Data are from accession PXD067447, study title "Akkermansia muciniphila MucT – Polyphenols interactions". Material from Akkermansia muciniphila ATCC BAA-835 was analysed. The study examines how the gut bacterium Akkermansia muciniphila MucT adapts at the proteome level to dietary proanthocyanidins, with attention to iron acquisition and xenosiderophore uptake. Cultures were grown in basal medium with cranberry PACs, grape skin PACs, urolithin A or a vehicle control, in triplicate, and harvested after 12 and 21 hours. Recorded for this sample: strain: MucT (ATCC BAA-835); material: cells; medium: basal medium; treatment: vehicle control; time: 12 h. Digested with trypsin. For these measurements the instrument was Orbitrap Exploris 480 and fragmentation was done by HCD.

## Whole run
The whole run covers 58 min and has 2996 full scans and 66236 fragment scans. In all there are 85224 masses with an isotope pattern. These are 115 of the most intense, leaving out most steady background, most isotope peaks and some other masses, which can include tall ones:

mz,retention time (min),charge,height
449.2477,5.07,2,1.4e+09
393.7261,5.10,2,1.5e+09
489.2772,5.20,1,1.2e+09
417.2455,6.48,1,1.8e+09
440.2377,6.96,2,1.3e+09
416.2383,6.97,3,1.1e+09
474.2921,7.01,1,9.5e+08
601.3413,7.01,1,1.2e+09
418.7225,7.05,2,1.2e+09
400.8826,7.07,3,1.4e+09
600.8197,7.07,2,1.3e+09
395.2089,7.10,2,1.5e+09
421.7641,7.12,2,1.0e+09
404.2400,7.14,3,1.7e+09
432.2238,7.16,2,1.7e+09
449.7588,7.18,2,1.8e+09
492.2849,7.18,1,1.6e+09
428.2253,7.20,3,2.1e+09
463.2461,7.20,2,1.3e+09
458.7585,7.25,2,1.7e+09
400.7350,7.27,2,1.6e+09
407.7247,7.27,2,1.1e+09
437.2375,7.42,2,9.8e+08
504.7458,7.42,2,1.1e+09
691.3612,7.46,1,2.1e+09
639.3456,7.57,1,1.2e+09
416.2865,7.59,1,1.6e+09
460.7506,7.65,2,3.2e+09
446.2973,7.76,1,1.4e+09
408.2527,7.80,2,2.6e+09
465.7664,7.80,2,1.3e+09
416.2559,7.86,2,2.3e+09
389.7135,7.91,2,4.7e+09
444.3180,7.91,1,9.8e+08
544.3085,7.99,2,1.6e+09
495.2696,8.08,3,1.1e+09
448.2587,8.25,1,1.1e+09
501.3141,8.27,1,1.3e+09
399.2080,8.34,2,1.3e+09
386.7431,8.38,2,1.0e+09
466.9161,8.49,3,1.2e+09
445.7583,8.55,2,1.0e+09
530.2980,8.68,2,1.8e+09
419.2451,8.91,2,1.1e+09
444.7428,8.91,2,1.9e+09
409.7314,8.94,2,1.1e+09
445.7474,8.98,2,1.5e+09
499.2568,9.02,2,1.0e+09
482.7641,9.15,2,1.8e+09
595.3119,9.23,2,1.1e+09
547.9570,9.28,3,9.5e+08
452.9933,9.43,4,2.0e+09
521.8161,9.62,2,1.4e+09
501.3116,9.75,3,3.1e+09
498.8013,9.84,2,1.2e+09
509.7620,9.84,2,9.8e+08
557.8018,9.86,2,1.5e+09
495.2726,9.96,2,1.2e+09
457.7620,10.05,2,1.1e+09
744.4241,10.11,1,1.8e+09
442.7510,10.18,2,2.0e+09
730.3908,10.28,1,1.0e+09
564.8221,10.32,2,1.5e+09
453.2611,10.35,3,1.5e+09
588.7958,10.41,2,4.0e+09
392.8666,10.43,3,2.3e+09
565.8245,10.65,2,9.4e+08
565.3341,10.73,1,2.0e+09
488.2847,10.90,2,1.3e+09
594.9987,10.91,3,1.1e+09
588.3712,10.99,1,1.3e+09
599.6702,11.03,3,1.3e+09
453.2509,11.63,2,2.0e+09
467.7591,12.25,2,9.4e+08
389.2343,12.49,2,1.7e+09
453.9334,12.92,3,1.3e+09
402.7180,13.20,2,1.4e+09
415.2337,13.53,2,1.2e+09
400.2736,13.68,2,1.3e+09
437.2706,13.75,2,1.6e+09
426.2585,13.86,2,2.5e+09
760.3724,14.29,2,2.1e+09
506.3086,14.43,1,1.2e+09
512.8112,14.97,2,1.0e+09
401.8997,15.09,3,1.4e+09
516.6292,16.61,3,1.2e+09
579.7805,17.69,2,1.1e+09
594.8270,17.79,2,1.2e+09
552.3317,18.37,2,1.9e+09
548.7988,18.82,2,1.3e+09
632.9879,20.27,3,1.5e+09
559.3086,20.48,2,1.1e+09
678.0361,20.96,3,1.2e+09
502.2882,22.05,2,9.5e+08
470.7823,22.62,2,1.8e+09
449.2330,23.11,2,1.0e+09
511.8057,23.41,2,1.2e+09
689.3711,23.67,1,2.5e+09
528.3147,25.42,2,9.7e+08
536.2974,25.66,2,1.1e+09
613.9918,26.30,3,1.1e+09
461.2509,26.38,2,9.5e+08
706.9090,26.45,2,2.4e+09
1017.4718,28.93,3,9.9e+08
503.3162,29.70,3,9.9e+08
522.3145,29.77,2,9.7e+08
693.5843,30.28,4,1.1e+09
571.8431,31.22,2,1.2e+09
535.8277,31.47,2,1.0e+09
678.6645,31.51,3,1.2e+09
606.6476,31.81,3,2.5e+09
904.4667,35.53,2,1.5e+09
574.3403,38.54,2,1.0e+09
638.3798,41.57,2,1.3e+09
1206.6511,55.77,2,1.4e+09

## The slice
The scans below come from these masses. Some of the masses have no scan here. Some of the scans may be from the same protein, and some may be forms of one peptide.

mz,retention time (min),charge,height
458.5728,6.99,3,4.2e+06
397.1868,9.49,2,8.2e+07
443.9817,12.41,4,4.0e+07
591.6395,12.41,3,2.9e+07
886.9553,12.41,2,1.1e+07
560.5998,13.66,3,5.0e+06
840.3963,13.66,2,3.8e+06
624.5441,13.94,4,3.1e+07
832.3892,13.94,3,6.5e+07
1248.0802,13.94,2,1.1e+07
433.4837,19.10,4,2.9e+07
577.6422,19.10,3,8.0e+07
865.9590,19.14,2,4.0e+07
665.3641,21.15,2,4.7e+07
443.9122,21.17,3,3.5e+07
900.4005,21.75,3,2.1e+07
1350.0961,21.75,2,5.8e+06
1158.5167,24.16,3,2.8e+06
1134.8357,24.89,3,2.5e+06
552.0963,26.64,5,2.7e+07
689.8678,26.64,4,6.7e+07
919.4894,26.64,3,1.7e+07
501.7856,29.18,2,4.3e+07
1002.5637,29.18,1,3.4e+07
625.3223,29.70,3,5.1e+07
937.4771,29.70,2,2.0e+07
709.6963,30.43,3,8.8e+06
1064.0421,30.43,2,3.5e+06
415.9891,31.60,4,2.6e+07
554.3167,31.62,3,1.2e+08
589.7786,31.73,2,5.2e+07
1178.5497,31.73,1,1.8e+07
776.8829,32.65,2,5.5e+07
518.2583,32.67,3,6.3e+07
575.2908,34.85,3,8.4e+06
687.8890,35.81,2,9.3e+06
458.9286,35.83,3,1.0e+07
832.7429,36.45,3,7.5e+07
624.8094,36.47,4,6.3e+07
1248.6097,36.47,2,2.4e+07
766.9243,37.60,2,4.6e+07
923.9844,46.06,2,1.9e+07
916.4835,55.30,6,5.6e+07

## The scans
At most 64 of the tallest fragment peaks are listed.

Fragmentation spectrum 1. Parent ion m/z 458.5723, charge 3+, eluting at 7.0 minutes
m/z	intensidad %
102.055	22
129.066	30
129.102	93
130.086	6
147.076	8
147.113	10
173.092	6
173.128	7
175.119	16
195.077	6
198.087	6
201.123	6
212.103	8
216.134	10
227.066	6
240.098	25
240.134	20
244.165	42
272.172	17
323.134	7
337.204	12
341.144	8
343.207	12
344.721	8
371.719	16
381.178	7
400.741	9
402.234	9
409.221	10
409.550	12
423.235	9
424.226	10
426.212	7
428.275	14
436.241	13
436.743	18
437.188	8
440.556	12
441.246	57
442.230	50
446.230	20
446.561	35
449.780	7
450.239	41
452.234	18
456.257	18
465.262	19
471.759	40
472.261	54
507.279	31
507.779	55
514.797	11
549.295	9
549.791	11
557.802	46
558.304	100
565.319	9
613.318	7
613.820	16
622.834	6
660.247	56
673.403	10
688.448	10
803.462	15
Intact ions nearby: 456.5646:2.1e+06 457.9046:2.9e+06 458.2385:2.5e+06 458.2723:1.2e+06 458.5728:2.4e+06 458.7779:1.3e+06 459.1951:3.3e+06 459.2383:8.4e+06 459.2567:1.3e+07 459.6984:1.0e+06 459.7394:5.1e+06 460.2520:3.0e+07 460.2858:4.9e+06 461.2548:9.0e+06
Sequences that fit:
* EDTVENKTGKPR | good, 90%
What each peak is: 175.119 y1 | 272.172 y2 | 400.741 y7++ | 465.262 y8++ | 514.797 y9++ | 565.319 y10++ | 622.834 y11++ | 456.257 y8-H2O++ | 227.066 b2-H2O | 102.055 a1

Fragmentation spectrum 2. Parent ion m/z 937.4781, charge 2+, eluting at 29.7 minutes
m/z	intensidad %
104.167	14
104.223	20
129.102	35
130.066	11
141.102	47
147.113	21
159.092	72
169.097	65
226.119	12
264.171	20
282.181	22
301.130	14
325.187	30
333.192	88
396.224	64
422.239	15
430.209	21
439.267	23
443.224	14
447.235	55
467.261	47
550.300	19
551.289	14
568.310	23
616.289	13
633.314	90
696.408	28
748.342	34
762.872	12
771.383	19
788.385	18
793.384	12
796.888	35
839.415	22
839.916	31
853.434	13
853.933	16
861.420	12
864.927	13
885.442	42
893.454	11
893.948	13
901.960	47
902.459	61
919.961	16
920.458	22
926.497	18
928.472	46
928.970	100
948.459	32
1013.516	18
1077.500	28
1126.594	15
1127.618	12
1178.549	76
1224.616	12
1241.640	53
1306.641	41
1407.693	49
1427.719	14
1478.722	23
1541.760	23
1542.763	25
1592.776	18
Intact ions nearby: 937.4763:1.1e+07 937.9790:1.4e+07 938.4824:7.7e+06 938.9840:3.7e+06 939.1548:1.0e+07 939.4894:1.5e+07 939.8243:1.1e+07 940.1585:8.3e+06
Sequences that fit:
* APLNATKTESLDWNWK | firm, 99%
What each peak is: 147.113 y1 | 333.192 y2 | 447.235 y3 | 633.314 y4 | 748.342 y5 | 861.420 y6 | 948.459 y7 | 1077.500 y8 | 1178.549 y9 | 1306.641 y10 | 1407.693 y11 | 1478.722 y12 | 1592.776 y13 | 796.888 y13++ | 853.434 y14++ | 901.960 y15++ | 169.097 b2 | 282.181 b3 | 396.224 b4 | 467.261 b5 | 568.310 b6 | 696.408 b7 | 926.497 b9 | 1241.640 b12 | 1427.719 b13 | 1541.760 b14 | 771.383 b14++ | 129.102 y1-H2O | 430.209 y3-NH3 | 616.289 y4-NH3 | 264.171 b3-H2O | 550.300 b6-H2O | 1224.616 b12-NH3 | 762.872 b14-NH3++ | 141.102 a2 | 439.267 a5 | 928.472 parent-H2O++ | 928.970 parent-NH3++ | 301.130 int(WN) | 325.187 int(PLN) | 159.092 imm W | 853.933 y14++ iso1 | 902.459 y15++ iso1 | 1542.763 b14 iso1

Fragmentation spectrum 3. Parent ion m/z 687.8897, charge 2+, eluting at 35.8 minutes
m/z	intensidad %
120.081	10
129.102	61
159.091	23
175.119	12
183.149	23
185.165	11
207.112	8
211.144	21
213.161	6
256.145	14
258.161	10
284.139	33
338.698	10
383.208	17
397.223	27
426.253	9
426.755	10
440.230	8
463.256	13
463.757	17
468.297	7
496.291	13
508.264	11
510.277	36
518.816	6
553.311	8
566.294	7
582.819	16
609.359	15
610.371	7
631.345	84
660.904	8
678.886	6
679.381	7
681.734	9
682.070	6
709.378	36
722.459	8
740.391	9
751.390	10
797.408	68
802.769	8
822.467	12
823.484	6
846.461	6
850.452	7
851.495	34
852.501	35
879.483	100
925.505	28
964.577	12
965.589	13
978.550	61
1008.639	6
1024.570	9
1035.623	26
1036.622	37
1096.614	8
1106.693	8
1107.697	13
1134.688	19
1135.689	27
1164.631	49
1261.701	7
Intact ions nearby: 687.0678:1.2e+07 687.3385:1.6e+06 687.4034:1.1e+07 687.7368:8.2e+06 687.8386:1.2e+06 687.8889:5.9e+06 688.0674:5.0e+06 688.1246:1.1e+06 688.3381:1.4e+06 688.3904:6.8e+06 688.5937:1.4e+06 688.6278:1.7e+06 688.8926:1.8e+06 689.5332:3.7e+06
Sequences that fit:
* LPWVGIGWYRK | firm, 99%
What each peak is: 709.378 y5 | 822.467 y6 | 879.483 y7 | 978.550 y8 | 1164.631 y9 | 582.819 y9++ | 631.345 y10++ | 211.144 b2 | 397.223 b3 | 496.291 b4 | 553.311 b5 | 129.102 y1-H2O | 183.149 a2 | 468.297 a4 | 678.886 parent-H2O++ | 383.208 int(PWV) | 440.230 int(PWVG) | 159.091 imm W
Apparently also in the isolation window: RPELLLELAVKGMVPHTR [z=3] - 175.119 y1 | 510.277 y4 | 722.459 b6 | 740.391 y6 | 797.408 y7 | 851.495 b7 | 925.505 y8 | 964.577 b8 | 1024.570 y9 | 1035.623 b9 | 1134.688 b10

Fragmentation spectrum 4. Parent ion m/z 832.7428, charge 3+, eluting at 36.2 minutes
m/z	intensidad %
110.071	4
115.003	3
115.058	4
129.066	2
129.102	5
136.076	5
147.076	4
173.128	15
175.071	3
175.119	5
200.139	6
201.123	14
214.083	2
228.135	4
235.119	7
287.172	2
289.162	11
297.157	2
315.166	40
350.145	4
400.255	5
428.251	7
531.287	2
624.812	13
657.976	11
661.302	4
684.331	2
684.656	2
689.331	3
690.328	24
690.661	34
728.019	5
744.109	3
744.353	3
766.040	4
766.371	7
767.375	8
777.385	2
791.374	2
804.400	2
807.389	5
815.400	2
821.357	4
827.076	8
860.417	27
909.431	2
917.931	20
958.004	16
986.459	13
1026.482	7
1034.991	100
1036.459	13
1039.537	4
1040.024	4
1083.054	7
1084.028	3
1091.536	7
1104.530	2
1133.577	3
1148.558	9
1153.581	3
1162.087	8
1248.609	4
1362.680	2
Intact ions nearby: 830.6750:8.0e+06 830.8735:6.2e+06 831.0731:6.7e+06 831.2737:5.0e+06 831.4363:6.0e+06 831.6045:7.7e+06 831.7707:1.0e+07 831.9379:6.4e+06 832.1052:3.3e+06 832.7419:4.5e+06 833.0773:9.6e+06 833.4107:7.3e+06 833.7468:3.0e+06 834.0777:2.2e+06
Sequences that fit:
* SLNLPHDWGVEGPFRMEIENR | firm, 99%
What each peak is: 175.119 y1 | 289.162 y2 | 531.287 y4 | 791.374 y6 | 689.331 y11++ | 767.375 y13++ | 860.417 y14++ | 917.931 y15++ | 986.459 y16++ | 1034.991 y17++ | 1091.536 y18++ | 728.019 y18+++ | 1148.558 y19++ | 766.040 y19+++ | 201.123 b2 | 315.166 b3 | 428.251 b4 | 777.385 b7 | 1248.609 b11 | 624.812 b11++ | 1104.530 b19++ | 1026.482 y17-NH3++ | 297.157 b3-H2O | 766.371 b14-H2O++ | 173.128 a2 | 287.172 a3 | 400.255 a4 | 827.076 parent-NH3+++ | 200.139 int(LN-CO) | 228.135 int(LN) | 235.119 int(PH) | 350.145 int(PHD) | 110.071 imm H

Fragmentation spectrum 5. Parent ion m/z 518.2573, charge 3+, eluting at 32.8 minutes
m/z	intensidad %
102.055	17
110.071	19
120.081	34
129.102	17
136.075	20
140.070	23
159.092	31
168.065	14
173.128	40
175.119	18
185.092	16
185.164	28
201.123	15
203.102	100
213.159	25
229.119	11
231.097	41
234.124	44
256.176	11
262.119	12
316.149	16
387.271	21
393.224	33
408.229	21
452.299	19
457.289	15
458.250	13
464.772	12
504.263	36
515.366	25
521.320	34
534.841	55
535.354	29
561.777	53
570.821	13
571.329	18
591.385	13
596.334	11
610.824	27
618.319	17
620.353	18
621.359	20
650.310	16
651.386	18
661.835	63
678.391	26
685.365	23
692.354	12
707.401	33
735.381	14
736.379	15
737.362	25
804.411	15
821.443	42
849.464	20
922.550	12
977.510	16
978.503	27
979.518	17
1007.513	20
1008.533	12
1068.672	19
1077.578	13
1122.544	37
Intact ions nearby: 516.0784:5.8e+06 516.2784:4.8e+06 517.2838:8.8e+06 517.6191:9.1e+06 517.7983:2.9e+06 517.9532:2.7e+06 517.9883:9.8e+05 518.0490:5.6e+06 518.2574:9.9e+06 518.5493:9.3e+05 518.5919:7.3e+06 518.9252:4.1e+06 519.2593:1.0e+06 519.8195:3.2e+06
Sequences that fit:
* TESLDWNWKFAR | firm, 99%
What each peak is: 175.119 y1 | 393.224 y3 | 521.320 y4 | 707.401 y5 | 821.443 y6 | 1007.513 y7 | 504.263 y7++ | 1122.544 y8 | 561.777 y8++ | 618.319 y9++ | 661.835 y10++ | 231.097 b2 | 804.411 y6-NH3 | 203.102 a2 | 316.149 int(SLD) | 102.055 imm E | 120.081 imm F | 159.092 imm W
Apparently also in the isolation window: NFVLVELDYPRGK [z=3] - 262.119 b2 | 457.289 y4 | 620.353 y5 | 735.381 y6 | 977.510 y8

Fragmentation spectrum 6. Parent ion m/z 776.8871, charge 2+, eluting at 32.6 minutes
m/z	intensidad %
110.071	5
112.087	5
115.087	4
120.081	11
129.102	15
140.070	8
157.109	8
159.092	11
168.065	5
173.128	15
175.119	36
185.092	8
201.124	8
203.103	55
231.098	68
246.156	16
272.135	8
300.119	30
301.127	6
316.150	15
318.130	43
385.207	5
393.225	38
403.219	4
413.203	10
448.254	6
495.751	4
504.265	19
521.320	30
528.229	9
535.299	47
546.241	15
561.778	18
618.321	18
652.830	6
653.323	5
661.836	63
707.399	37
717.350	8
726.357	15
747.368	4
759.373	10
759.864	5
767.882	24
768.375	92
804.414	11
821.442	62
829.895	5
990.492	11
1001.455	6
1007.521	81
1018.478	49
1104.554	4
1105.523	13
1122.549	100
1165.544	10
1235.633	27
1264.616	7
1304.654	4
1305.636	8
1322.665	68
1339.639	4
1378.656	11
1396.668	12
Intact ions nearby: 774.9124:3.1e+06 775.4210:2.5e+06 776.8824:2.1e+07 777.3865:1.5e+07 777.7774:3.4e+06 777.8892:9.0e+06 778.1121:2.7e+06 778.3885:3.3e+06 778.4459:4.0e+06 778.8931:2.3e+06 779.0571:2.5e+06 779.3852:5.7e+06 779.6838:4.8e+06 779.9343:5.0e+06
Same neutral mass as scan 5, at another charge and at about the same time. Shared peaks include that scan's y5, y6, y7, y7++, y8, y8++, y9++ and y10++.
Sequences that fit:
* TESLDWNWKFAR | good, 90%
What each peak is: 175.119 y1 | 246.156 y2 | 393.225 y3 | 521.320 y4 | 707.399 y5 | 821.442 y6 | 1007.521 y7 | 504.265 y7++ | 1122.549 y8 | 561.778 y8++ | 1235.633 y9 | 618.321 y9++ | 1322.665 y10 | 661.836 y10++ | 726.357 y11++ | 231.098 b2 | 318.130 b3 | 546.241 b5 | 157.109 y1-H2O | 804.414 y6-NH3 | 990.492 y7-NH3 | 495.751 y7-NH3++ | 1105.523 y8-NH3 | 1304.654 y10-H2O | 1305.636 y10-NH3 | 652.830 y10-H2O++ | 653.323 y10-NH3++ | 717.350 y11-H2O++ | 300.119 b3-H2O | 413.203 b4-H2O | 528.229 b5-H2O | 203.103 a2 | 767.882 parent-H2O++ | 768.375 parent-NH3++ | 173.128 int(SL-CO) | 201.124 int(SL) | 301.127 int(WN) | 316.150 int(SLD) | 112.087 imm R-NH3 | 120.081 imm F | 159.092 imm W

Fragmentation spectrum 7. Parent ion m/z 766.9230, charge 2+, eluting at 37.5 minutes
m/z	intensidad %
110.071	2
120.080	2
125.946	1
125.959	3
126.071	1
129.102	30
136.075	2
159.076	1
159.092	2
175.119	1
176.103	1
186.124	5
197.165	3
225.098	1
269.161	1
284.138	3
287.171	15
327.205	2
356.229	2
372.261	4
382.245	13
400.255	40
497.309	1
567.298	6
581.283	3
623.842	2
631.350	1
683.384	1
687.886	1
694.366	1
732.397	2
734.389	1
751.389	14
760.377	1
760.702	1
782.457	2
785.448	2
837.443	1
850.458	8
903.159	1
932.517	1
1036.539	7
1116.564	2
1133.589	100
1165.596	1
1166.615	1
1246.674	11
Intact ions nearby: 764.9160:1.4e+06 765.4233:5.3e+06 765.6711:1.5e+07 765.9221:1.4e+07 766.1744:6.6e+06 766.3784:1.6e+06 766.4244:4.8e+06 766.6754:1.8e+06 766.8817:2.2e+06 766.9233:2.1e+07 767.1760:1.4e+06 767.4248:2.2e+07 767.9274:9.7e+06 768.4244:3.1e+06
Sequences that fit:
* TGKLPWVGIGWYR | firm, 99%
What each peak is: 175.119 y1 | 581.283 y4 | 694.366 y5 | 751.389 y6 | 850.458 y7 | 1036.539 y8 | 1133.589 y9 | 567.298 y9++ | 1246.674 y10 | 623.842 y10++ | 687.886 y11++ | 159.076 b2 | 287.171 b3 | 400.255 b4 | 497.309 b5 | 683.384 b6 | 782.457 b7 | 1116.564 y9-NH3 | 269.161 b3-H2O | 382.245 b4-H2O | 372.261 a4 | 186.124 int(GK) | 284.138 int(PW) | 327.205 int(VGIG) | 136.075 imm Y | 159.092 imm W

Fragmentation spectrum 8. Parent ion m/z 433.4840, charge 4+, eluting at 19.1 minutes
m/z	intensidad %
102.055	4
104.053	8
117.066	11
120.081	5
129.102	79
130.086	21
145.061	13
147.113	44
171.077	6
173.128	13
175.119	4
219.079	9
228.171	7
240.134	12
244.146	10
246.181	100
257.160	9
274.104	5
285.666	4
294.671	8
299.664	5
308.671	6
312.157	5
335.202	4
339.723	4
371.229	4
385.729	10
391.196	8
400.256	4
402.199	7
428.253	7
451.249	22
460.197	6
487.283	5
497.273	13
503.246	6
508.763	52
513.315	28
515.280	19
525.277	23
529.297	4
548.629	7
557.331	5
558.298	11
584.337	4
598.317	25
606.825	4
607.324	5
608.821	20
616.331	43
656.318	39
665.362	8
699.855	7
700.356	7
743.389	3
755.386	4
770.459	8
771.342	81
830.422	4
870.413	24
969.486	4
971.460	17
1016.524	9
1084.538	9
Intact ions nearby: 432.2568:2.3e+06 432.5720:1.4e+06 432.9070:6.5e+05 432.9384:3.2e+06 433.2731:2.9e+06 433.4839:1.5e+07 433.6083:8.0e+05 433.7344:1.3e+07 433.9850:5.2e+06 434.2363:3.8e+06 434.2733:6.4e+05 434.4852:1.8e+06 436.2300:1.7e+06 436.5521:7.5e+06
Sequences that fit:
* SGEKITVDMGRPVDVK | firm, 99%
What each peak is: 147.113 y1 | 246.181 y2 | 557.331 y5 | 770.459 y7 | 385.729 y7++ | 451.249 y8++ | 1016.524 y9 | 508.763 y9++ | 558.298 y10++ | 608.821 y11++ | 665.362 y12++ | 548.629 y15+++ | 145.061 b2 | 274.104 b3 | 402.199 b4 | 515.280 b5 | 616.331 b6 | 308.671 b6++ | 830.422 b8 | 129.102 y1-H2O | 130.086 y1-NH3 | 228.171 y2-H2O | 497.273 b5-H2O | 598.317 b6-H2O | 299.664 b6-H2O++ | 117.066 a2 | 312.157 int(PVD) | 371.229 int(EKI) | 428.253 int(GEKI) | 460.197 int(DMGR) | 102.055 imm E | 104.053 imm M

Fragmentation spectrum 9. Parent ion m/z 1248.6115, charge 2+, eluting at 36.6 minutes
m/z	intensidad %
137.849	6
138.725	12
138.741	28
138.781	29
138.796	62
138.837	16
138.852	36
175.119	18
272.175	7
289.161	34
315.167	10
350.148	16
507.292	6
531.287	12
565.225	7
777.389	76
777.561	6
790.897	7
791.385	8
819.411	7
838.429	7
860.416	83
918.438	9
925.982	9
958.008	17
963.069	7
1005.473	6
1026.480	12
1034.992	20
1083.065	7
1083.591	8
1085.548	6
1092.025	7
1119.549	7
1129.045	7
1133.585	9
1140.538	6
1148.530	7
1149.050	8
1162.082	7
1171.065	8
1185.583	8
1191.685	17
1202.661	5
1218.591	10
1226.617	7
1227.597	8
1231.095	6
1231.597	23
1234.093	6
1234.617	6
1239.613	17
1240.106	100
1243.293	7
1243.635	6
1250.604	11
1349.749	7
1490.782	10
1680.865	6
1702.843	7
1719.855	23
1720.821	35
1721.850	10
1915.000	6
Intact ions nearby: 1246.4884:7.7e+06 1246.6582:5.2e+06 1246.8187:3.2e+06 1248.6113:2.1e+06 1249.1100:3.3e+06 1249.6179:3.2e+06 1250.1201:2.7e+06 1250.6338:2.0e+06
Same neutral mass as scan 4, at another charge and at about the same time. The peaks in common include that scan's b3, b7, y1, y2, y4, y6, y14++ and y17++.
Sequences that fit:
* SLNLPHDWGVEGPFRMEIENR | good, 90%
What each peak is: 175.119 y1 | 289.161 y2 | 531.287 y4 | 791.385 y6 | 1719.855 y14 | 860.416 y14++ | 1034.992 y17++ | 1148.530 y19++ | 315.167 b3 | 777.389 b7 | 1119.549 b10 | 1026.480 y17-NH3++ | 507.292 b5-H2O | 1231.597 b11-NH3 | 1239.613 parent-H2O++ | 1240.106 parent-NH3++ | 350.148 int(PHD)

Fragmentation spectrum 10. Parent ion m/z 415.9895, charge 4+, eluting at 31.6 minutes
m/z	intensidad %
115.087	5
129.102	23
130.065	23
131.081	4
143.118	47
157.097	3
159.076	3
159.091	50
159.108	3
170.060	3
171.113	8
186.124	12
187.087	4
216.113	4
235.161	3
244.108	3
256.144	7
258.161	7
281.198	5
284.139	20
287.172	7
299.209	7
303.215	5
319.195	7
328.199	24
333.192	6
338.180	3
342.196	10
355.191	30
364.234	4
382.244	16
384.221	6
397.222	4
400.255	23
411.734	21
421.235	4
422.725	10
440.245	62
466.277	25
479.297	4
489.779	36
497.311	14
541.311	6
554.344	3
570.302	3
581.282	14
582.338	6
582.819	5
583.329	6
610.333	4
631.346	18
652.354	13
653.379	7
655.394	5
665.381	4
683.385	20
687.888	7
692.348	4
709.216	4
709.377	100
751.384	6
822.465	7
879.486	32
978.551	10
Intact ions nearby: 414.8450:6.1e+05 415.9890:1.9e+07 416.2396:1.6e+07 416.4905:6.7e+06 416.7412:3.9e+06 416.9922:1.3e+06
Compared with scan 7, this peptide measures about 128.10 Da heavier. Recurring here: that scan's b2, b3, b4, b5 and b6. Shifted by that mass: that scan's y1 to 303.215 (y2 here), y4 to 709.377 (y5 here), y5 to 822.465 (y6 here), y6 to 879.486 (y7 here), y7 to 978.551 (y8 here).
Sequences that fit:
* TGKLPWVGIGWYRK | firm, 99%
What each peak is: 303.215 y2 | 466.277 y3 | 652.354 y4 | 709.377 y5 | 355.191 y5++ | 822.465 y6 | 411.734 y6++ | 879.486 y7 | 440.245 y7++ | 978.551 y8 | 489.779 y8++ | 582.819 y9++ | 631.346 y10++ | 421.235 y10+++ | 687.888 y11++ | 159.076 b2 | 287.172 b3 | 400.255 b4 | 497.311 b5 | 683.385 b6 | 342.196 b6++ | 129.102 y1-H2O | 692.348 y5-NH3 | 382.244 b4-H2O | 479.297 b5-H2O | 665.381 b6-H2O | 333.192 b6-H2O++ | 131.081 a2 | 655.394 a6 | 143.118 int(GI-CO) | 157.097 int(VG) | 171.113 int(GI) | 186.124 int(GK) | 216.113 int(GW-CO) | 244.108 int(GW) | 256.144 int(PW-CO) | 284.139 int(PW) | 299.209 int(GKL) | 397.222 int(LPW) | 610.333 int(PWVGIG) | 159.091 imm W

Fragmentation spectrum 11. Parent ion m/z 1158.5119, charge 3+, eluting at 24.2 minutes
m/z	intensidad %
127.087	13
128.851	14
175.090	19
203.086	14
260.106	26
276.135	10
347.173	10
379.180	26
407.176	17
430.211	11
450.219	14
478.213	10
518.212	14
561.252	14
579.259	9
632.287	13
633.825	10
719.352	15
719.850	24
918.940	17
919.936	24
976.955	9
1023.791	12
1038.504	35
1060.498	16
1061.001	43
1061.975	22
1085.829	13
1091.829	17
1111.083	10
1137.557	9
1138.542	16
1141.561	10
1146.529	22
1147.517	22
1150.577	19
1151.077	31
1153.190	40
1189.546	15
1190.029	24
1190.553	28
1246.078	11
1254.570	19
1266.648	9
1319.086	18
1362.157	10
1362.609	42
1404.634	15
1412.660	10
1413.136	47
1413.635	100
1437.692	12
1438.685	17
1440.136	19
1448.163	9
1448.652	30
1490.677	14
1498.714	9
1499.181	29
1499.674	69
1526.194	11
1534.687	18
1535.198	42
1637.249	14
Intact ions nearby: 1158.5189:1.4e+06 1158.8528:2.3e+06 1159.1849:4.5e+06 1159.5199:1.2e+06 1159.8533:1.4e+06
Sequences that fit:
* AMGFATATSEESGNPADNAVDGDKSTRWC[+71.0371]AASGK | speculative, 35%
* anything else | fair, 65%
What each peak is: 1137.557 y10 | 1437.692 y13 | 719.352 y13++ | 918.940 y17++ | 1060.498 y20++ | 1189.546 y23++ | 203.086 b2 | 260.106 b3 | 407.176 b4 | 478.213 b5 | 579.259 b6 | 561.252 b6-H2O | 632.287 b7-H2O | 175.090 a2 | 379.180 a4 | 450.219 a5 | 719.850 y13++ iso1 | 1438.685 y13 iso1

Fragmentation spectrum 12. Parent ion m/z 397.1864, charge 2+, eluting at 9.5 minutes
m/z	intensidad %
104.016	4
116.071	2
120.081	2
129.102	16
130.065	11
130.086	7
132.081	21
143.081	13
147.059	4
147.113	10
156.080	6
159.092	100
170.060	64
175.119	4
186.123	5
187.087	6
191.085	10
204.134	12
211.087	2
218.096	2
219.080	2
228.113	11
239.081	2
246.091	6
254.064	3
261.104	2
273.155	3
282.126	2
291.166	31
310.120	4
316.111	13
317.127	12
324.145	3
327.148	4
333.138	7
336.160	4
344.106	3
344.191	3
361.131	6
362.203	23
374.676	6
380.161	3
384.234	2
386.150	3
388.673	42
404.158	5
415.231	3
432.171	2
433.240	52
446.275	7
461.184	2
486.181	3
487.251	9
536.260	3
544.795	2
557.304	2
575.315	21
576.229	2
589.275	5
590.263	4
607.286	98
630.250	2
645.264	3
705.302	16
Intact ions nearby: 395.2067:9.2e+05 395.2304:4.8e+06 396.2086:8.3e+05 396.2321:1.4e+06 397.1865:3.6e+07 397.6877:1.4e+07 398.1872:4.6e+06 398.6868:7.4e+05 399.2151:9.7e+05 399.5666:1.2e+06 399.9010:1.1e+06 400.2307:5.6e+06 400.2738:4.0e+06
Sequences that fit:
* WC[+71.0371]AASGK | fair, 75%
* anything else | speculative, 25%
What each peak is: 147.113 y1 | 204.134 y2 | 291.166 y3 | 362.203 y4 | 433.240 y5 | 607.286 y6 | 361.131 b2 | 432.171 b3 | 129.102 y1-H2O | 130.086 y1-NH3 | 186.123 y2-H2O | 273.155 y3-H2O | 344.191 y4-H2O | 415.231 y5-H2O | 589.275 y6-H2O | 590.263 y6-NH3 | 333.138 a2 | 388.673 parent-NH3++ | 143.081 int(AA) | 218.096 int(C[+71.0371]A-CO) | 246.091 int(C[+71.0371]A) | 317.127 int(C[+71.0371]AA) | 404.158 int(C[+71.0371]AAS) | 159.092 imm W

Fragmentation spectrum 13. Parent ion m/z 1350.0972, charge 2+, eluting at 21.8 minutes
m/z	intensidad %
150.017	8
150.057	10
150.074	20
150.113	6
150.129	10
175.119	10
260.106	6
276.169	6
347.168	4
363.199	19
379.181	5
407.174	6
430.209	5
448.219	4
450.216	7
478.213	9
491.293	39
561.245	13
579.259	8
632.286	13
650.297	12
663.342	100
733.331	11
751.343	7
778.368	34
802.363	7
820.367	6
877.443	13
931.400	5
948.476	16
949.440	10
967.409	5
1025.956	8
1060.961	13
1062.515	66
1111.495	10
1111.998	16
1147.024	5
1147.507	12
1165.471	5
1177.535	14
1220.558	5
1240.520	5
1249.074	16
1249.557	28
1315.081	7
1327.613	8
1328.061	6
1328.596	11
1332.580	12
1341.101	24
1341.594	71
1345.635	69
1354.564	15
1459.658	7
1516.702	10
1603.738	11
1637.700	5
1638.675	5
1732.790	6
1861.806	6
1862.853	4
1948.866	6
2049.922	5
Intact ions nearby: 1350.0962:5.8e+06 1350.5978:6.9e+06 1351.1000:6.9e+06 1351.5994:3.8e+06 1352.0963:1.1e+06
Sequences that fit:
* AMGFATATSEESGNPADNAVDGDKSTR | firm, 99%
What each peak is: 175.119 y1 | 276.169 y2 | 363.199 y3 | 491.293 y4 | 663.342 y6 | 778.368 y7 | 877.443 y8 | 948.476 y9 | 1062.515 y10 | 1177.535 y11 | 1345.635 y13 | 1459.658 y14 | 1516.702 y15 | 1603.738 y16 | 802.363 y16++ | 1732.790 y17 | 1861.806 y18 | 931.400 y18++ | 1948.866 y19 | 2049.922 y20 | 1060.961 y21++ | 1111.495 y22++ | 1147.024 y23++ | 1220.558 y24++ | 1249.074 y25++ | 260.106 b3 | 407.174 b4 | 478.213 b5 | 579.259 b6 | 650.297 b7 | 751.343 b8 | 967.409 b10 | 1240.520 b13 | 1354.564 b14 | 1637.700 b17 | 1327.613 y13-H2O | 1328.596 y13-NH3 | 561.245 b6-H2O | 632.286 b7-H2O | 733.331 b8-H2O | 820.367 b9-H2O | 1165.471 b12-H2O | 379.181 a4 | 450.216 a5 | 1341.101 parent-H2O++ | 1341.594 parent-NH3++ | 1111.998 y22++ iso1

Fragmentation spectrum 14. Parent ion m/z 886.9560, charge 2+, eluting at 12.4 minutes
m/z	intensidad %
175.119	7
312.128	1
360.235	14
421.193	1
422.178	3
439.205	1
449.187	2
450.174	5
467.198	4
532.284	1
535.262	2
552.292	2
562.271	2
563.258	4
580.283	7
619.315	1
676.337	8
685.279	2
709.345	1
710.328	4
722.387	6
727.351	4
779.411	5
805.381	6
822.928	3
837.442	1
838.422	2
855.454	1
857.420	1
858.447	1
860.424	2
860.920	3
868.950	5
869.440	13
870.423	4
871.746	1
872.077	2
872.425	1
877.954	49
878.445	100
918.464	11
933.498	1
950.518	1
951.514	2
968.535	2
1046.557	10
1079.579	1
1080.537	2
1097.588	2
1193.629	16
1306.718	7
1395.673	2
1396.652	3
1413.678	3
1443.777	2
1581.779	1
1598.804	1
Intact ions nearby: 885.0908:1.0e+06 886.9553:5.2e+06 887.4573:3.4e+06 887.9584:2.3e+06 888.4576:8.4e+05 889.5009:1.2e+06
Sequences that fit:
* QSNHLFKLEGSGDGKR | firm, 99%
What each peak is: 175.119 y1 | 360.235 y3 | 532.284 y5 | 619.315 y6 | 676.337 y7 | 805.381 y8 | 918.464 y9 | 1046.557 y10 | 1193.629 y11 | 1306.718 y12 | 1443.777 y13 | 722.387 y13++ | 779.411 y14++ | 822.928 y15++ | 467.198 b4 | 580.283 b5 | 727.351 b6 | 855.454 b7 | 968.535 b8 | 1097.588 b9 | 1413.678 b13 | 1598.804 b15 | 312.128 b3-H2O | 449.187 b4-H2O | 450.174 b4-NH3 | 562.271 b5-H2O | 563.258 b5-NH3 | 709.345 b6-H2O | 710.328 b6-NH3 | 837.442 b7-H2O | 838.422 b7-NH3 | 950.518 b8-H2O | 951.514 b8-NH3 | 1080.537 b9-NH3 | 1395.673 b13-H2O | 1396.652 b13-NH3 | 1581.779 b15-NH3 | 439.205 a4 | 552.292 a5 | 877.954 parent-H2O++ | 878.445 parent-NH3++

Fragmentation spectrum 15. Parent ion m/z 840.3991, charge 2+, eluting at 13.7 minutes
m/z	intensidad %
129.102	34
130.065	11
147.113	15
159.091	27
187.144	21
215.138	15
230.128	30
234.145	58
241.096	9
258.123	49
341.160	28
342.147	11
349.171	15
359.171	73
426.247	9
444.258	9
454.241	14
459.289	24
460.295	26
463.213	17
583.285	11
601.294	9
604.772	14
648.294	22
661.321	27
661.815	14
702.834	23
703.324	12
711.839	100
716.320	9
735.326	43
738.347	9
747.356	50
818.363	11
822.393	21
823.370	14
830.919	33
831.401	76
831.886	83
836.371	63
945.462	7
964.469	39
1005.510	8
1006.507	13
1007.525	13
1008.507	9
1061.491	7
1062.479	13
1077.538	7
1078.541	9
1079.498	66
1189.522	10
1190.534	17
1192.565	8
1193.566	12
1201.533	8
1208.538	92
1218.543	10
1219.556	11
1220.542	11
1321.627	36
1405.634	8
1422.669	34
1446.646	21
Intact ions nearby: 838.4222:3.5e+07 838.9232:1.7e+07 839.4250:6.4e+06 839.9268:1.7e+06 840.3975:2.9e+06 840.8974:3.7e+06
Sequences that fit:
* WATIEDKTSGQNDSK | firm, 99%
What each peak is: 147.113 y1 | 234.145 y2 | 349.171 y3 | 463.213 y4 | 648.294 y6 | 735.326 y7 | 836.371 y8 | 964.469 y9 | 1079.498 y10 | 1208.538 y11 | 604.772 y11++ | 1321.627 y12 | 1422.669 y13 | 711.839 y13++ | 747.356 y14++ | 258.123 b2 | 359.171 b3 | 601.294 b5 | 716.320 b6 | 945.462 b8 | 1446.646 b13 | 129.102 y1-H2O | 818.363 y8-H2O | 1061.491 y10-H2O | 1190.534 y11-H2O | 1405.634 y13-NH3 | 702.834 y13-H2O++ | 703.324 y13-NH3++ | 738.347 y14-H2O++ | 341.160 b3-H2O | 454.241 b4-H2O | 583.285 b5-H2O | 230.128 a2 | 831.886 parent-NH3++ | 187.144 int(TI-CO) | 215.138 int(TI) | 159.091 imm W

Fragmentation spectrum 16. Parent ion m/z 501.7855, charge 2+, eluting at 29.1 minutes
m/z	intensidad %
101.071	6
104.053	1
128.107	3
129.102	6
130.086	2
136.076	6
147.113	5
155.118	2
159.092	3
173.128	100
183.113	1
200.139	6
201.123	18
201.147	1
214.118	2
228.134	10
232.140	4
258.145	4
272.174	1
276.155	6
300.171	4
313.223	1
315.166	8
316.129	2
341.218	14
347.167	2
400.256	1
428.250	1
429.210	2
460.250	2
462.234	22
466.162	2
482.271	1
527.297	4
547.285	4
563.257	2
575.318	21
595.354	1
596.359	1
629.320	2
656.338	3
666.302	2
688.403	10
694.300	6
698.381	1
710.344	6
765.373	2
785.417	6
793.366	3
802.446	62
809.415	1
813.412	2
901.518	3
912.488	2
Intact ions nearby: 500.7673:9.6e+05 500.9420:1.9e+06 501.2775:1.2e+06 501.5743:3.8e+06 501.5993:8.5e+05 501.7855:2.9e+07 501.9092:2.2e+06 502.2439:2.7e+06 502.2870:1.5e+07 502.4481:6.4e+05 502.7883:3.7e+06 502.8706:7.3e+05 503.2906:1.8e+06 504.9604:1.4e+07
Sequences that fit:
* TVNILWEK | firm, 99%
What each peak is: 147.113 y1 | 276.155 y2 | 462.234 y3 | 575.318 y4 | 688.403 y5 | 802.446 y6 | 901.518 y7 | 201.123 b2 | 315.166 b3 | 428.250 b4 | 129.102 y1-H2O | 130.086 y1-NH3 | 258.145 y2-H2O | 785.417 y6-NH3 | 183.113 b2-H2O | 173.128 a2 | 400.256 a4 | 200.139 int(NI-CO) | 214.118 int(VN) | 228.134 int(NI) | 272.174 int(LW-CO) | 300.171 int(LW) | 316.129 int(WE) | 341.218 int(NIL) | 429.210 int(LWE) | 527.297 int(NILW) | 159.092 imm W
Apparently also in the isolation window: GRFDSMVYSLDGR [z=3] - 232.140 y2 | 347.167 y3 | 460.250 y4 | 547.285 y5 | 563.257 b5 | 694.300 b6 | 710.344 y6 | 793.366 b7 | 809.415 y7

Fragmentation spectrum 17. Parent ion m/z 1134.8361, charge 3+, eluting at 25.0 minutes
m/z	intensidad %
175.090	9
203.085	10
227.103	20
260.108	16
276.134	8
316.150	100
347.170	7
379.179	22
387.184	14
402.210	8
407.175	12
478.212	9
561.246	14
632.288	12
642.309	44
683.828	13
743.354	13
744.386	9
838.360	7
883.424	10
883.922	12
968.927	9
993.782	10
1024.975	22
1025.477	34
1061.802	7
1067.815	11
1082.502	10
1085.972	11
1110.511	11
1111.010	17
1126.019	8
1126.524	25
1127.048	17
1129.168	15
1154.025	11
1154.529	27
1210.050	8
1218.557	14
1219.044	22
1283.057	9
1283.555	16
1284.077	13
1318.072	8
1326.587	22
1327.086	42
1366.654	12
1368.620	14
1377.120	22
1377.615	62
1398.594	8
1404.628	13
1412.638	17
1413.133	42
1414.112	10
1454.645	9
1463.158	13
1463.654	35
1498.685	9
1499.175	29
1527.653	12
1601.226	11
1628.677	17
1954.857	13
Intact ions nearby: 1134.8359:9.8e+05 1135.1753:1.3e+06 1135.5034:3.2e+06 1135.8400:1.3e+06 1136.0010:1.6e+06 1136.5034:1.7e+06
Relative to scan 13, this peptide measures about 703.31 Da heavier. The peaks in common include that scan's b3, b4 and b5. Moved by the same mass, divided by the ion's charge: that scan's y6 to 1366.654 (y13 here), y16++ to 1154.025 (y23++ here), y18++ to 1283.057 (y25++ here), y21++ to 1412.638 (y28++ here), y22++ to 1463.158 (y29++ here).
Sequences that fit:
* AMGFATATSEESGNPADNAVDGDKSTRWCAASGK | good, 90%
What each peak is: 1366.654 y13 | 683.828 y13++ | 883.424 y17++ | 1024.975 y20++ | 1110.511 y22++ | 1154.025 y23++ | 1218.557 y24++ | 1283.057 y25++ | 1326.587 y26++ | 1377.120 y27++ | 1412.638 y28++ | 1463.158 y29++ | 1498.685 y30++ | 203.085 b2 | 260.108 b3 | 407.175 b4 | 478.212 b5 | 838.360 b9 | 1628.677 b33++ | 1463.654 y14-H2O | 1210.050 y24-NH3++ | 1318.072 y26-NH3++ | 1368.620 y27-NH3++ | 1454.645 y29-NH3++ | 561.246 b6-H2O | 632.288 b7-H2O | 175.090 a2 | 379.179 a4 | 1129.168 parent-NH3+++ | 276.134 int(GFA) | 883.922 y17++ iso1 | 1025.477 y20++ iso1 | 1111.010 y22++ iso1 | 1154.529 y23++ iso1 | 1283.555 y25++ iso1 | 1327.086 y26++ iso1 | 1377.615 y27++ iso1 | 1413.133 y28++ iso1 | 1499.175 y30++ iso1

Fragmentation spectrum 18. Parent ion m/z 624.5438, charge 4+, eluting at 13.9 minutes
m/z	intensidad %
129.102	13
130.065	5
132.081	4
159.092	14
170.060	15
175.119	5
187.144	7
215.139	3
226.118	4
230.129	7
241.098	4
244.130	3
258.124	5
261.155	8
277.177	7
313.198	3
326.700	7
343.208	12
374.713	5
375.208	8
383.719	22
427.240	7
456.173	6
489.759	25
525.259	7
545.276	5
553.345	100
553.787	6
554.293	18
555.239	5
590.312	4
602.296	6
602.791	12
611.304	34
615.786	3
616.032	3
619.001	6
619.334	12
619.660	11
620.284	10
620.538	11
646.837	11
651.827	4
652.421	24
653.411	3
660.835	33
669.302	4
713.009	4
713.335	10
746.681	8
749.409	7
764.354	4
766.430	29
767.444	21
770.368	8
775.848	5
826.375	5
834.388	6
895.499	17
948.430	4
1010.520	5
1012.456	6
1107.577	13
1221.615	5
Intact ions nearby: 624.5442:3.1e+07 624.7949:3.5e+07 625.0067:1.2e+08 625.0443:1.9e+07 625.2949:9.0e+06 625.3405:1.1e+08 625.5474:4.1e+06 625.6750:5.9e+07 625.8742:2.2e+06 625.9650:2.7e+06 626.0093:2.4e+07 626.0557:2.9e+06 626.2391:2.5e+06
Sequences that fit:
* WATIEDKTSGQNDSKEDTVENK | good, 90%
What each peak is: 261.155 y2 | 590.312 y5 | 834.388 y7 | 525.259 y9++ | 775.848 y14++ | 826.375 y15++ | 1012.456 y18++ | 713.009 y19+++ | 746.681 y20+++ | 770.368 y21+++ | 258.124 b2 | 129.102 y1-H2O | 244.130 y2-NH3 | 230.129 a2 | 620.284 parent-NH3++++ | 159.092 imm W | 620.538 parent-NH3++++ iso1
Apparently also in the isolation window: VGRNPKNPDQDVPIPAR [z=3] - 175.119 y1 | 313.198 b3 | 343.208 y3 | 427.240 b4 | 553.345 y5 | 766.430 b7 | 767.444 y7 | 895.499 y8 | 1010.520 y9 | 1107.577 y10 | 1221.615 y11

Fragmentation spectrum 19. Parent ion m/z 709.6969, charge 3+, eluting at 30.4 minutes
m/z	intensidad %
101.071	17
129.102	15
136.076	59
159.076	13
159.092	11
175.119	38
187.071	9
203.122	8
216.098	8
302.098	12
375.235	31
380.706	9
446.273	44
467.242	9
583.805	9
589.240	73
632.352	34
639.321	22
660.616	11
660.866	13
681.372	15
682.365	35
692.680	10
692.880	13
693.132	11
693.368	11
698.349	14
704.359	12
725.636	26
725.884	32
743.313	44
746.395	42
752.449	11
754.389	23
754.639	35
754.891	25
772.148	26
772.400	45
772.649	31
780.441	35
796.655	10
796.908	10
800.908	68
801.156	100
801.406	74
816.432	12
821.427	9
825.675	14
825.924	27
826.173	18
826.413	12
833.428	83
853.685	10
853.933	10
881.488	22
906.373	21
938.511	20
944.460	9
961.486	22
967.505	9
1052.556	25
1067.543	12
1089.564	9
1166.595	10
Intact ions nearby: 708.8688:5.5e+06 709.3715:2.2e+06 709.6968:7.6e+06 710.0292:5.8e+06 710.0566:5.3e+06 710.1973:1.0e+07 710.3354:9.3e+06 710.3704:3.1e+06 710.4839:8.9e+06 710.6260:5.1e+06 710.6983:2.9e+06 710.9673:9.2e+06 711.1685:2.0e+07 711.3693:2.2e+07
Sequences that fit:
* YFRITVTGNNQSNWASIR | firm, 99%
What each peak is: 175.119 y1 | 375.235 y3 | 446.273 y4 | 632.352 y5 | 746.395 y6 | 833.428 y7 | 961.486 y8 | 467.242 b3 | 681.372 b5 | 780.441 b6 | 881.488 b7 | 938.511 b8 | 1052.556 b9 | 1166.595 b10 | 583.805 b10++ | 944.460 y8-NH3 | 639.321 b11-NH3++ | 752.449 a6 | 101.071 imm Q | 136.076 imm Y | 159.092 imm W

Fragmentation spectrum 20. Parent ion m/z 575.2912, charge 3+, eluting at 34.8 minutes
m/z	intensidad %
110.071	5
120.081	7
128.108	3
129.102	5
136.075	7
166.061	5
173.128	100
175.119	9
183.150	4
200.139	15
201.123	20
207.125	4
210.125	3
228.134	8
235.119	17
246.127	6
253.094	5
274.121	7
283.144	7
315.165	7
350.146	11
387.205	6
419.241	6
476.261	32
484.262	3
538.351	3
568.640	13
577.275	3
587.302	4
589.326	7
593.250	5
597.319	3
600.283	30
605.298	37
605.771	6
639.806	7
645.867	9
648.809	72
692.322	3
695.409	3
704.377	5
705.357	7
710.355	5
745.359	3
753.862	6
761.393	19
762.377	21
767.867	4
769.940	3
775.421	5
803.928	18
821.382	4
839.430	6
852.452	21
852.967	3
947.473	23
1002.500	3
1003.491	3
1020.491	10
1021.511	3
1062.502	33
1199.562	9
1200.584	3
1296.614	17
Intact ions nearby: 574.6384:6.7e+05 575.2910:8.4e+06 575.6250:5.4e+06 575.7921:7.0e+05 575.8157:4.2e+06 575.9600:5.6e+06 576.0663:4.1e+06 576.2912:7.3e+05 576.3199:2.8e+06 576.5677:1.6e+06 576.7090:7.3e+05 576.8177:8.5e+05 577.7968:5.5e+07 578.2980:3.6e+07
Compared with scan 4, the neutral mass is about 772.35 Da lighter. Recurring here: scan 4's b2, b3 and y1. Moved by the same mass, divided by the ion's charge: that scan's y16++ to 600.283 (y10++ here), y17++ to 648.809 (y11++ here), y18++ to 705.357 (y12++ here), y19++ to 762.377 (y13++ here).
Sequences that fit:
* SLNLPHDWGVEGPFR | firm, 99%
What each peak is: 175.119 y1 | 419.241 y3 | 210.125 y3++ | 476.261 y4 | 605.298 y5 | 704.377 y6 | 761.393 y7 | 947.473 y8 | 1062.502 y9 | 1199.562 y10 | 600.283 y10++ | 1296.614 y11 | 648.809 y11++ | 705.357 y12++ | 762.377 y13++ | 201.123 b2 | 315.165 b3 | 1020.491 b9 | 639.806 y11-H2O++ | 753.862 y13-NH3++ | 173.128 a2 | 200.139 int(LN-CO) | 207.125 int(PH-CO) | 228.134 int(LN) | 235.119 int(PH) | 253.094 int(HD) | 350.146 int(PHD) | 593.250 int(PHDWG) | 110.071 imm H | 120.081 imm F

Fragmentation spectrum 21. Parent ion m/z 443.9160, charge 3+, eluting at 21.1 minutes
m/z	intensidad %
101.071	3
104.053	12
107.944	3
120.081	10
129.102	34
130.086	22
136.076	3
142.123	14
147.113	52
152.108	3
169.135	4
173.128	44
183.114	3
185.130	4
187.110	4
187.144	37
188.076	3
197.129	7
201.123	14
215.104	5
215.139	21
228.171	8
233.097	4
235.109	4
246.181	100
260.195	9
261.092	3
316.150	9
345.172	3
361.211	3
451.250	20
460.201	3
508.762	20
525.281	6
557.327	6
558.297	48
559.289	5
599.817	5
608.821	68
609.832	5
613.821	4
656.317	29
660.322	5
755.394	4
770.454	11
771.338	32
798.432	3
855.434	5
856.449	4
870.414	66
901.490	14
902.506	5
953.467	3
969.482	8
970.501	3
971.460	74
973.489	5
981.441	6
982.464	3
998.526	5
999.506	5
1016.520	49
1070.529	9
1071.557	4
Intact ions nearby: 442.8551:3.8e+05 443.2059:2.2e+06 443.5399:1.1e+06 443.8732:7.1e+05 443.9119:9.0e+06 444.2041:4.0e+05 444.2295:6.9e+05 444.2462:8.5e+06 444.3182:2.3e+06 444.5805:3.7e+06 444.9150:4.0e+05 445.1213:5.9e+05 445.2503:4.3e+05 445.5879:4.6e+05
Relative to scan 8, the neutral mass is about 401.18 Da lighter. The peaks in common include scan 8's y2, y5, y7, y8++, y9, y9++, y10++ and y11++.
Sequences that fit:
* ITVDMGRPVDVK | good, 90%
What each peak is: 147.113 y1 | 246.181 y2 | 361.211 y3 | 557.327 y5 | 770.454 y7 | 901.490 y8 | 451.250 y8++ | 1016.520 y9 | 508.762 y9++ | 558.297 y10++ | 608.821 y11++ | 215.139 b2 | 129.102 y1-H2O | 130.086 y1-NH3 | 228.171 y2-H2O | 599.817 y11-H2O++ | 197.129 b2-H2O | 187.144 a2 | 173.128 int(TV-CO) | 183.114 int(TV-H2O) | 201.123 int(TV) | 215.104 int(VD) | 316.150 int(TVD) | 345.172 int(MGR) | 104.053 imm M

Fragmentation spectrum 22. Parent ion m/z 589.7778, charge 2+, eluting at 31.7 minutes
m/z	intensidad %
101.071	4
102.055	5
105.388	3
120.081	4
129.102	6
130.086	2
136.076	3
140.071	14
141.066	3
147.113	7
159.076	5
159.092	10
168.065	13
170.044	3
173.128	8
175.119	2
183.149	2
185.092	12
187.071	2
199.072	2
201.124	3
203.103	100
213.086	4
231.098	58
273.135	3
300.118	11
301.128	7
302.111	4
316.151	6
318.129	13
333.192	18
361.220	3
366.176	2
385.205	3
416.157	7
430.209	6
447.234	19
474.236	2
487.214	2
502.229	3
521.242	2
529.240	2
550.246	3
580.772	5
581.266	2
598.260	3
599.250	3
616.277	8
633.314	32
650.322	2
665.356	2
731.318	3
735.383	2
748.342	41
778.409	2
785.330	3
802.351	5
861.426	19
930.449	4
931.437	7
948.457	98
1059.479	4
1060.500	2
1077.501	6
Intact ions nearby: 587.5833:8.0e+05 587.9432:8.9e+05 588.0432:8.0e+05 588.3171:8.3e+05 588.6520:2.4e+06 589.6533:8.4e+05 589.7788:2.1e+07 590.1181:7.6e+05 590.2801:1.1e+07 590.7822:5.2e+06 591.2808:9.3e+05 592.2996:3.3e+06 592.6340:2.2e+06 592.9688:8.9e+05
Relative to scan 5, this peptide measures about 374.21 Da lighter. Shared peaks include scan 5's b2. Moved by the same mass: scan 5's y4 to 147.113 (y1 here), y5 to 333.192 (y2 here), y6 to 447.234 (y3 here), y7 to 633.314 (y4 here), y8 to 748.342 (y5 here).
Sequences that fit:
* TESLDWNWK | firm, 99%
What each peak is: 147.113 y1 | 333.192 y2 | 447.234 y3 | 633.314 y4 | 748.342 y5 | 861.426 y6 | 948.457 y7 | 1077.501 y8 | 231.098 b2 | 318.129 b3 | 129.102 y1-H2O | 130.086 y1-NH3 | 430.209 y3-NH3 | 731.318 y5-NH3 | 930.449 y7-H2O | 931.437 y7-NH3 | 213.086 b2-H2O | 300.118 b3-H2O | 203.103 a2 | 580.772 parent-H2O++ | 581.266 parent-NH3++ | 173.128 int(SL-CO) | 201.124 int(SL) | 273.135 int(WN-CO) | 301.128 int(WN) | 302.111 int(DW) | 316.151 int(SLD) | 416.157 int(DWN) | 502.229 int(SLDW) | 529.240 int(LDWN) | 102.055 imm E | 159.092 imm W

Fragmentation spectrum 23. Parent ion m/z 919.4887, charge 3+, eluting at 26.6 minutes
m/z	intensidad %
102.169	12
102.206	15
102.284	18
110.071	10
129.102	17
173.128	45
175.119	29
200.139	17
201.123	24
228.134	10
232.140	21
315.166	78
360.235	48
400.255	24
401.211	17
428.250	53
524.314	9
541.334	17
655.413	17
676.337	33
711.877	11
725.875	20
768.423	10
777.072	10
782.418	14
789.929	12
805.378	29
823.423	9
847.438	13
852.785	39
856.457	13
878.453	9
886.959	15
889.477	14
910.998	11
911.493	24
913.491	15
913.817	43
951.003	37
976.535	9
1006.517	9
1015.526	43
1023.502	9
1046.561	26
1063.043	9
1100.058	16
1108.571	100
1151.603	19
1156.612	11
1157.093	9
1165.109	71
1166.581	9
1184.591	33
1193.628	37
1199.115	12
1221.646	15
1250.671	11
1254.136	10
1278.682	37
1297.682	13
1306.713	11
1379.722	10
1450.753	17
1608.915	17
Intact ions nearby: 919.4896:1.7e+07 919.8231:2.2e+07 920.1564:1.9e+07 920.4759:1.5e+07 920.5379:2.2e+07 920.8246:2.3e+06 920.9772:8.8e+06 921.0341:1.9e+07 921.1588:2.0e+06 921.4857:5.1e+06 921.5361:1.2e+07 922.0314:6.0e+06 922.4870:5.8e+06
Against scan 14, this peptide measures about 983.55 Da heavier. Shared peaks include scan 14's y1, y3, y7, y8, y10, y11 and y12. Shifted by that mass: scan 14's b4 to 1450.753 (b12 here).
Sequences that fit:
* TVNILWEKQSNHLFKLEGSGDGKR | firm, 99%
What each peak is: 175.119 y1 | 360.235 y3 | 676.337 y7 | 805.378 y8 | 1046.561 y10 | 1193.628 y11 | 1306.713 y12 | 886.959 y16++ | 951.003 y17++ | 1015.526 y18++ | 1108.571 y19++ | 1165.109 y20++ | 1221.646 y21++ | 852.785 y22+++ | 201.123 b2 | 315.166 b3 | 428.250 b4 | 541.334 b5 | 856.457 b7 | 1450.753 b12 | 725.875 b12++ | 782.418 b13++ | 976.535 b16++ | 1199.115 b21++ | 1006.517 y18-H2O++ | 1100.058 y19-NH3++ | 847.438 b14-NH3++ | 910.998 b15-H2O++ | 911.493 b15-NH3++ | 173.128 a2 | 400.255 a4 | 913.491 parent-H2O+++ | 913.817 parent-NH3+++ | 200.139 int(NI-CO) | 228.134 int(NI) | 110.071 imm H
Apparently also in the isolation window: NFKAEVYVLTKEEGGR [z=2] - 232.140 y2 | 889.477 y8 | 1151.603 y10 | 1250.671 y11 | 1379.722 y12

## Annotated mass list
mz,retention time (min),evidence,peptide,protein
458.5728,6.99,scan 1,EDTVENKTGKPR,Glycoside hydrolase family 2 sugar binding (B2UMS6)
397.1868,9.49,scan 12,WC[+71.0371]AASGK (uncertain),"Glycoside hydrolase family 2 sugar binding (B2UMS6), if the peptide is right"
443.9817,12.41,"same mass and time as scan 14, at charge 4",QSNHLFKLEGSGDGKR,Glycoside hydrolase family 2 sugar binding (B2UMS6)
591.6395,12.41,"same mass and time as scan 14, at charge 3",QSNHLFKLEGSGDGKR,Glycoside hydrolase family 2 sugar binding (B2UMS6)
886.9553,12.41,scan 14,QSNHLFKLEGSGDGKR,Glycoside hydrolase family 2 sugar binding (B2UMS6)
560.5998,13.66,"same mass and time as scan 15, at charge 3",WATIEDKTSGQNDSK,Glycoside hydrolase family 2 sugar binding (B2UMS6)
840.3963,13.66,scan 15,WATIEDKTSGQNDSK,Glycoside hydrolase family 2 sugar binding (B2UMS6)
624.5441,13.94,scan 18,WATIEDKTSGQNDSKEDTVENK,Glycoside hydrolase family 2 sugar binding (B2UMS6)
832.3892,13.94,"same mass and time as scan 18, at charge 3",WATIEDKTSGQNDSKEDTVENK,Glycoside hydrolase family 2 sugar binding (B2UMS6)
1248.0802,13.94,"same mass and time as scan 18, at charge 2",WATIEDKTSGQNDSKEDTVENK,Glycoside hydrolase family 2 sugar binding (B2UMS6)
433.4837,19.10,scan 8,SGEKITVDMGRPVDVK,Glycoside hydrolase family 2 sugar binding (B2UMS6)
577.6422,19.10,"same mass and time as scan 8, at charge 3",SGEKITVDMGRPVDVK,Glycoside hydrolase family 2 sugar binding (B2UMS6)
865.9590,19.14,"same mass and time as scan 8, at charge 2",SGEKITVDMGRPVDVK,Glycoside hydrolase family 2 sugar binding (B2UMS6)
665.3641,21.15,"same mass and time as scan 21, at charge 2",ITVDMGRPVDVK,Glycoside hydrolase family 2 sugar binding (B2UMS6)
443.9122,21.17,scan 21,ITVDMGRPVDVK,Glycoside hydrolase family 2 sugar binding (B2UMS6)
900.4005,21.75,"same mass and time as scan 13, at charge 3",AMGFATATSEESGNPADNAVDGDKSTR,Glycoside hydrolase family 2 sugar binding (B2UMS6)
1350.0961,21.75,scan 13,AMGFATATSEESGNPADNAVDGDKSTR,Glycoside hydrolase family 2 sugar binding (B2UMS6)
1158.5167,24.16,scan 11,AMGFATATSEESGNPADNAVDGDKSTRWC[+71.0371]AASGK (only a guess),"Glycoside hydrolase family 2 sugar binding (B2UMS6), if the peptide is right"
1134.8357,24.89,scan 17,AMGFATATSEESGNPADNAVDGDKSTRWCAASGK,Glycoside hydrolase family 2 sugar binding (B2UMS6)
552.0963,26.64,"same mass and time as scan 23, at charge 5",TVNILWEKQSNHLFKLEGSGDGKR,Glycoside hydrolase family 2 sugar binding (B2UMS6)
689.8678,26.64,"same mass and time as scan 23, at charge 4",TVNILWEKQSNHLFKLEGSGDGKR,Glycoside hydrolase family 2 sugar binding (B2UMS6)
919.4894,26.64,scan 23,TVNILWEKQSNHLFKLEGSGDGKR,Glycoside hydrolase family 2 sugar binding (B2UMS6)
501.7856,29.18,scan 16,TVNILWEK,Glycoside hydrolase family 2 sugar binding (B2UMS6)
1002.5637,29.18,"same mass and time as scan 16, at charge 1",TVNILWEK,Glycoside hydrolase family 2 sugar binding (B2UMS6)
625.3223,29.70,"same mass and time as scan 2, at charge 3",APLNATKTESLDWNWK,Glycoside hydrolase family 2 sugar binding (B2UMS6)
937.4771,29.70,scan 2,APLNATKTESLDWNWK,Glycoside hydrolase family 2 sugar binding (B2UMS6)
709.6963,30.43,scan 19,YFRITVTGNNQSNWASIR,Glycoside hydrolase family 2 sugar binding (B2UMS6)
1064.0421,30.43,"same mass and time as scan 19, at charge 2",YFRITVTGNNQSNWASIR,Glycoside hydrolase family 2 sugar binding (B2UMS6)
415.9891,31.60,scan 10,TGKLPWVGIGWYRK,Glycoside hydrolase family 2 sugar binding (B2UMS6)
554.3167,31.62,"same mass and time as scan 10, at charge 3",TGKLPWVGIGWYRK,Glycoside hydrolase family 2 sugar binding (B2UMS6)
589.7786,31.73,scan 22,TESLDWNWK,Glycoside hydrolase family 2 sugar binding (B2UMS6)
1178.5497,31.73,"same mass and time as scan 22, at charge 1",TESLDWNWK,Glycoside hydrolase family 2 sugar binding (B2UMS6)
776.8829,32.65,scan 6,TESLDWNWKFAR,Glycoside hydrolase family 2 sugar binding (B2UMS6)
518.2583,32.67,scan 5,TESLDWNWKFAR,Glycoside hydrolase family 2 sugar binding (B2UMS6)
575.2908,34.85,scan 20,SLNLPHDWGVEGPFR,Glycoside hydrolase family 2 sugar binding (B2UMS6)
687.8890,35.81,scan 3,LPWVGIGWYRK,Glycoside hydrolase family 2 sugar binding (B2UMS6)
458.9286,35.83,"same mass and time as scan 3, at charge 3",LPWVGIGWYRK,Glycoside hydrolase family 2 sugar binding (B2UMS6)
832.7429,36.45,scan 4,SLNLPHDWGVEGPFRMEIENR,Glycoside hydrolase family 2 sugar binding (B2UMS6)
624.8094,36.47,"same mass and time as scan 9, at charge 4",SLNLPHDWGVEGPFRMEIENR,Glycoside hydrolase family 2 sugar binding (B2UMS6)
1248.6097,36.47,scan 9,SLNLPHDWGVEGPFRMEIENR,Glycoside hydrolase family 2 sugar binding (B2UMS6)
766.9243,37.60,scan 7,TGKLPWVGIGWYR,Glycoside hydrolase family 2 sugar binding (B2UMS6)
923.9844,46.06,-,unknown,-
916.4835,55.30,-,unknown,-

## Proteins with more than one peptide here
- Scans 1, 2, 3, 4, 5, 6, 7, 8, 9, 10, 13, 14, 15, 16, 17, 18, 19, 20, 21, 22 and 23: 19 peptides of Glycoside hydrolase family 2 sugar binding (Amuc_0290, B2UMS6). These scans cover residues 23-41, 57-175 and 213-247 of its 986 residues. Scans 11 and 12 may belong here too.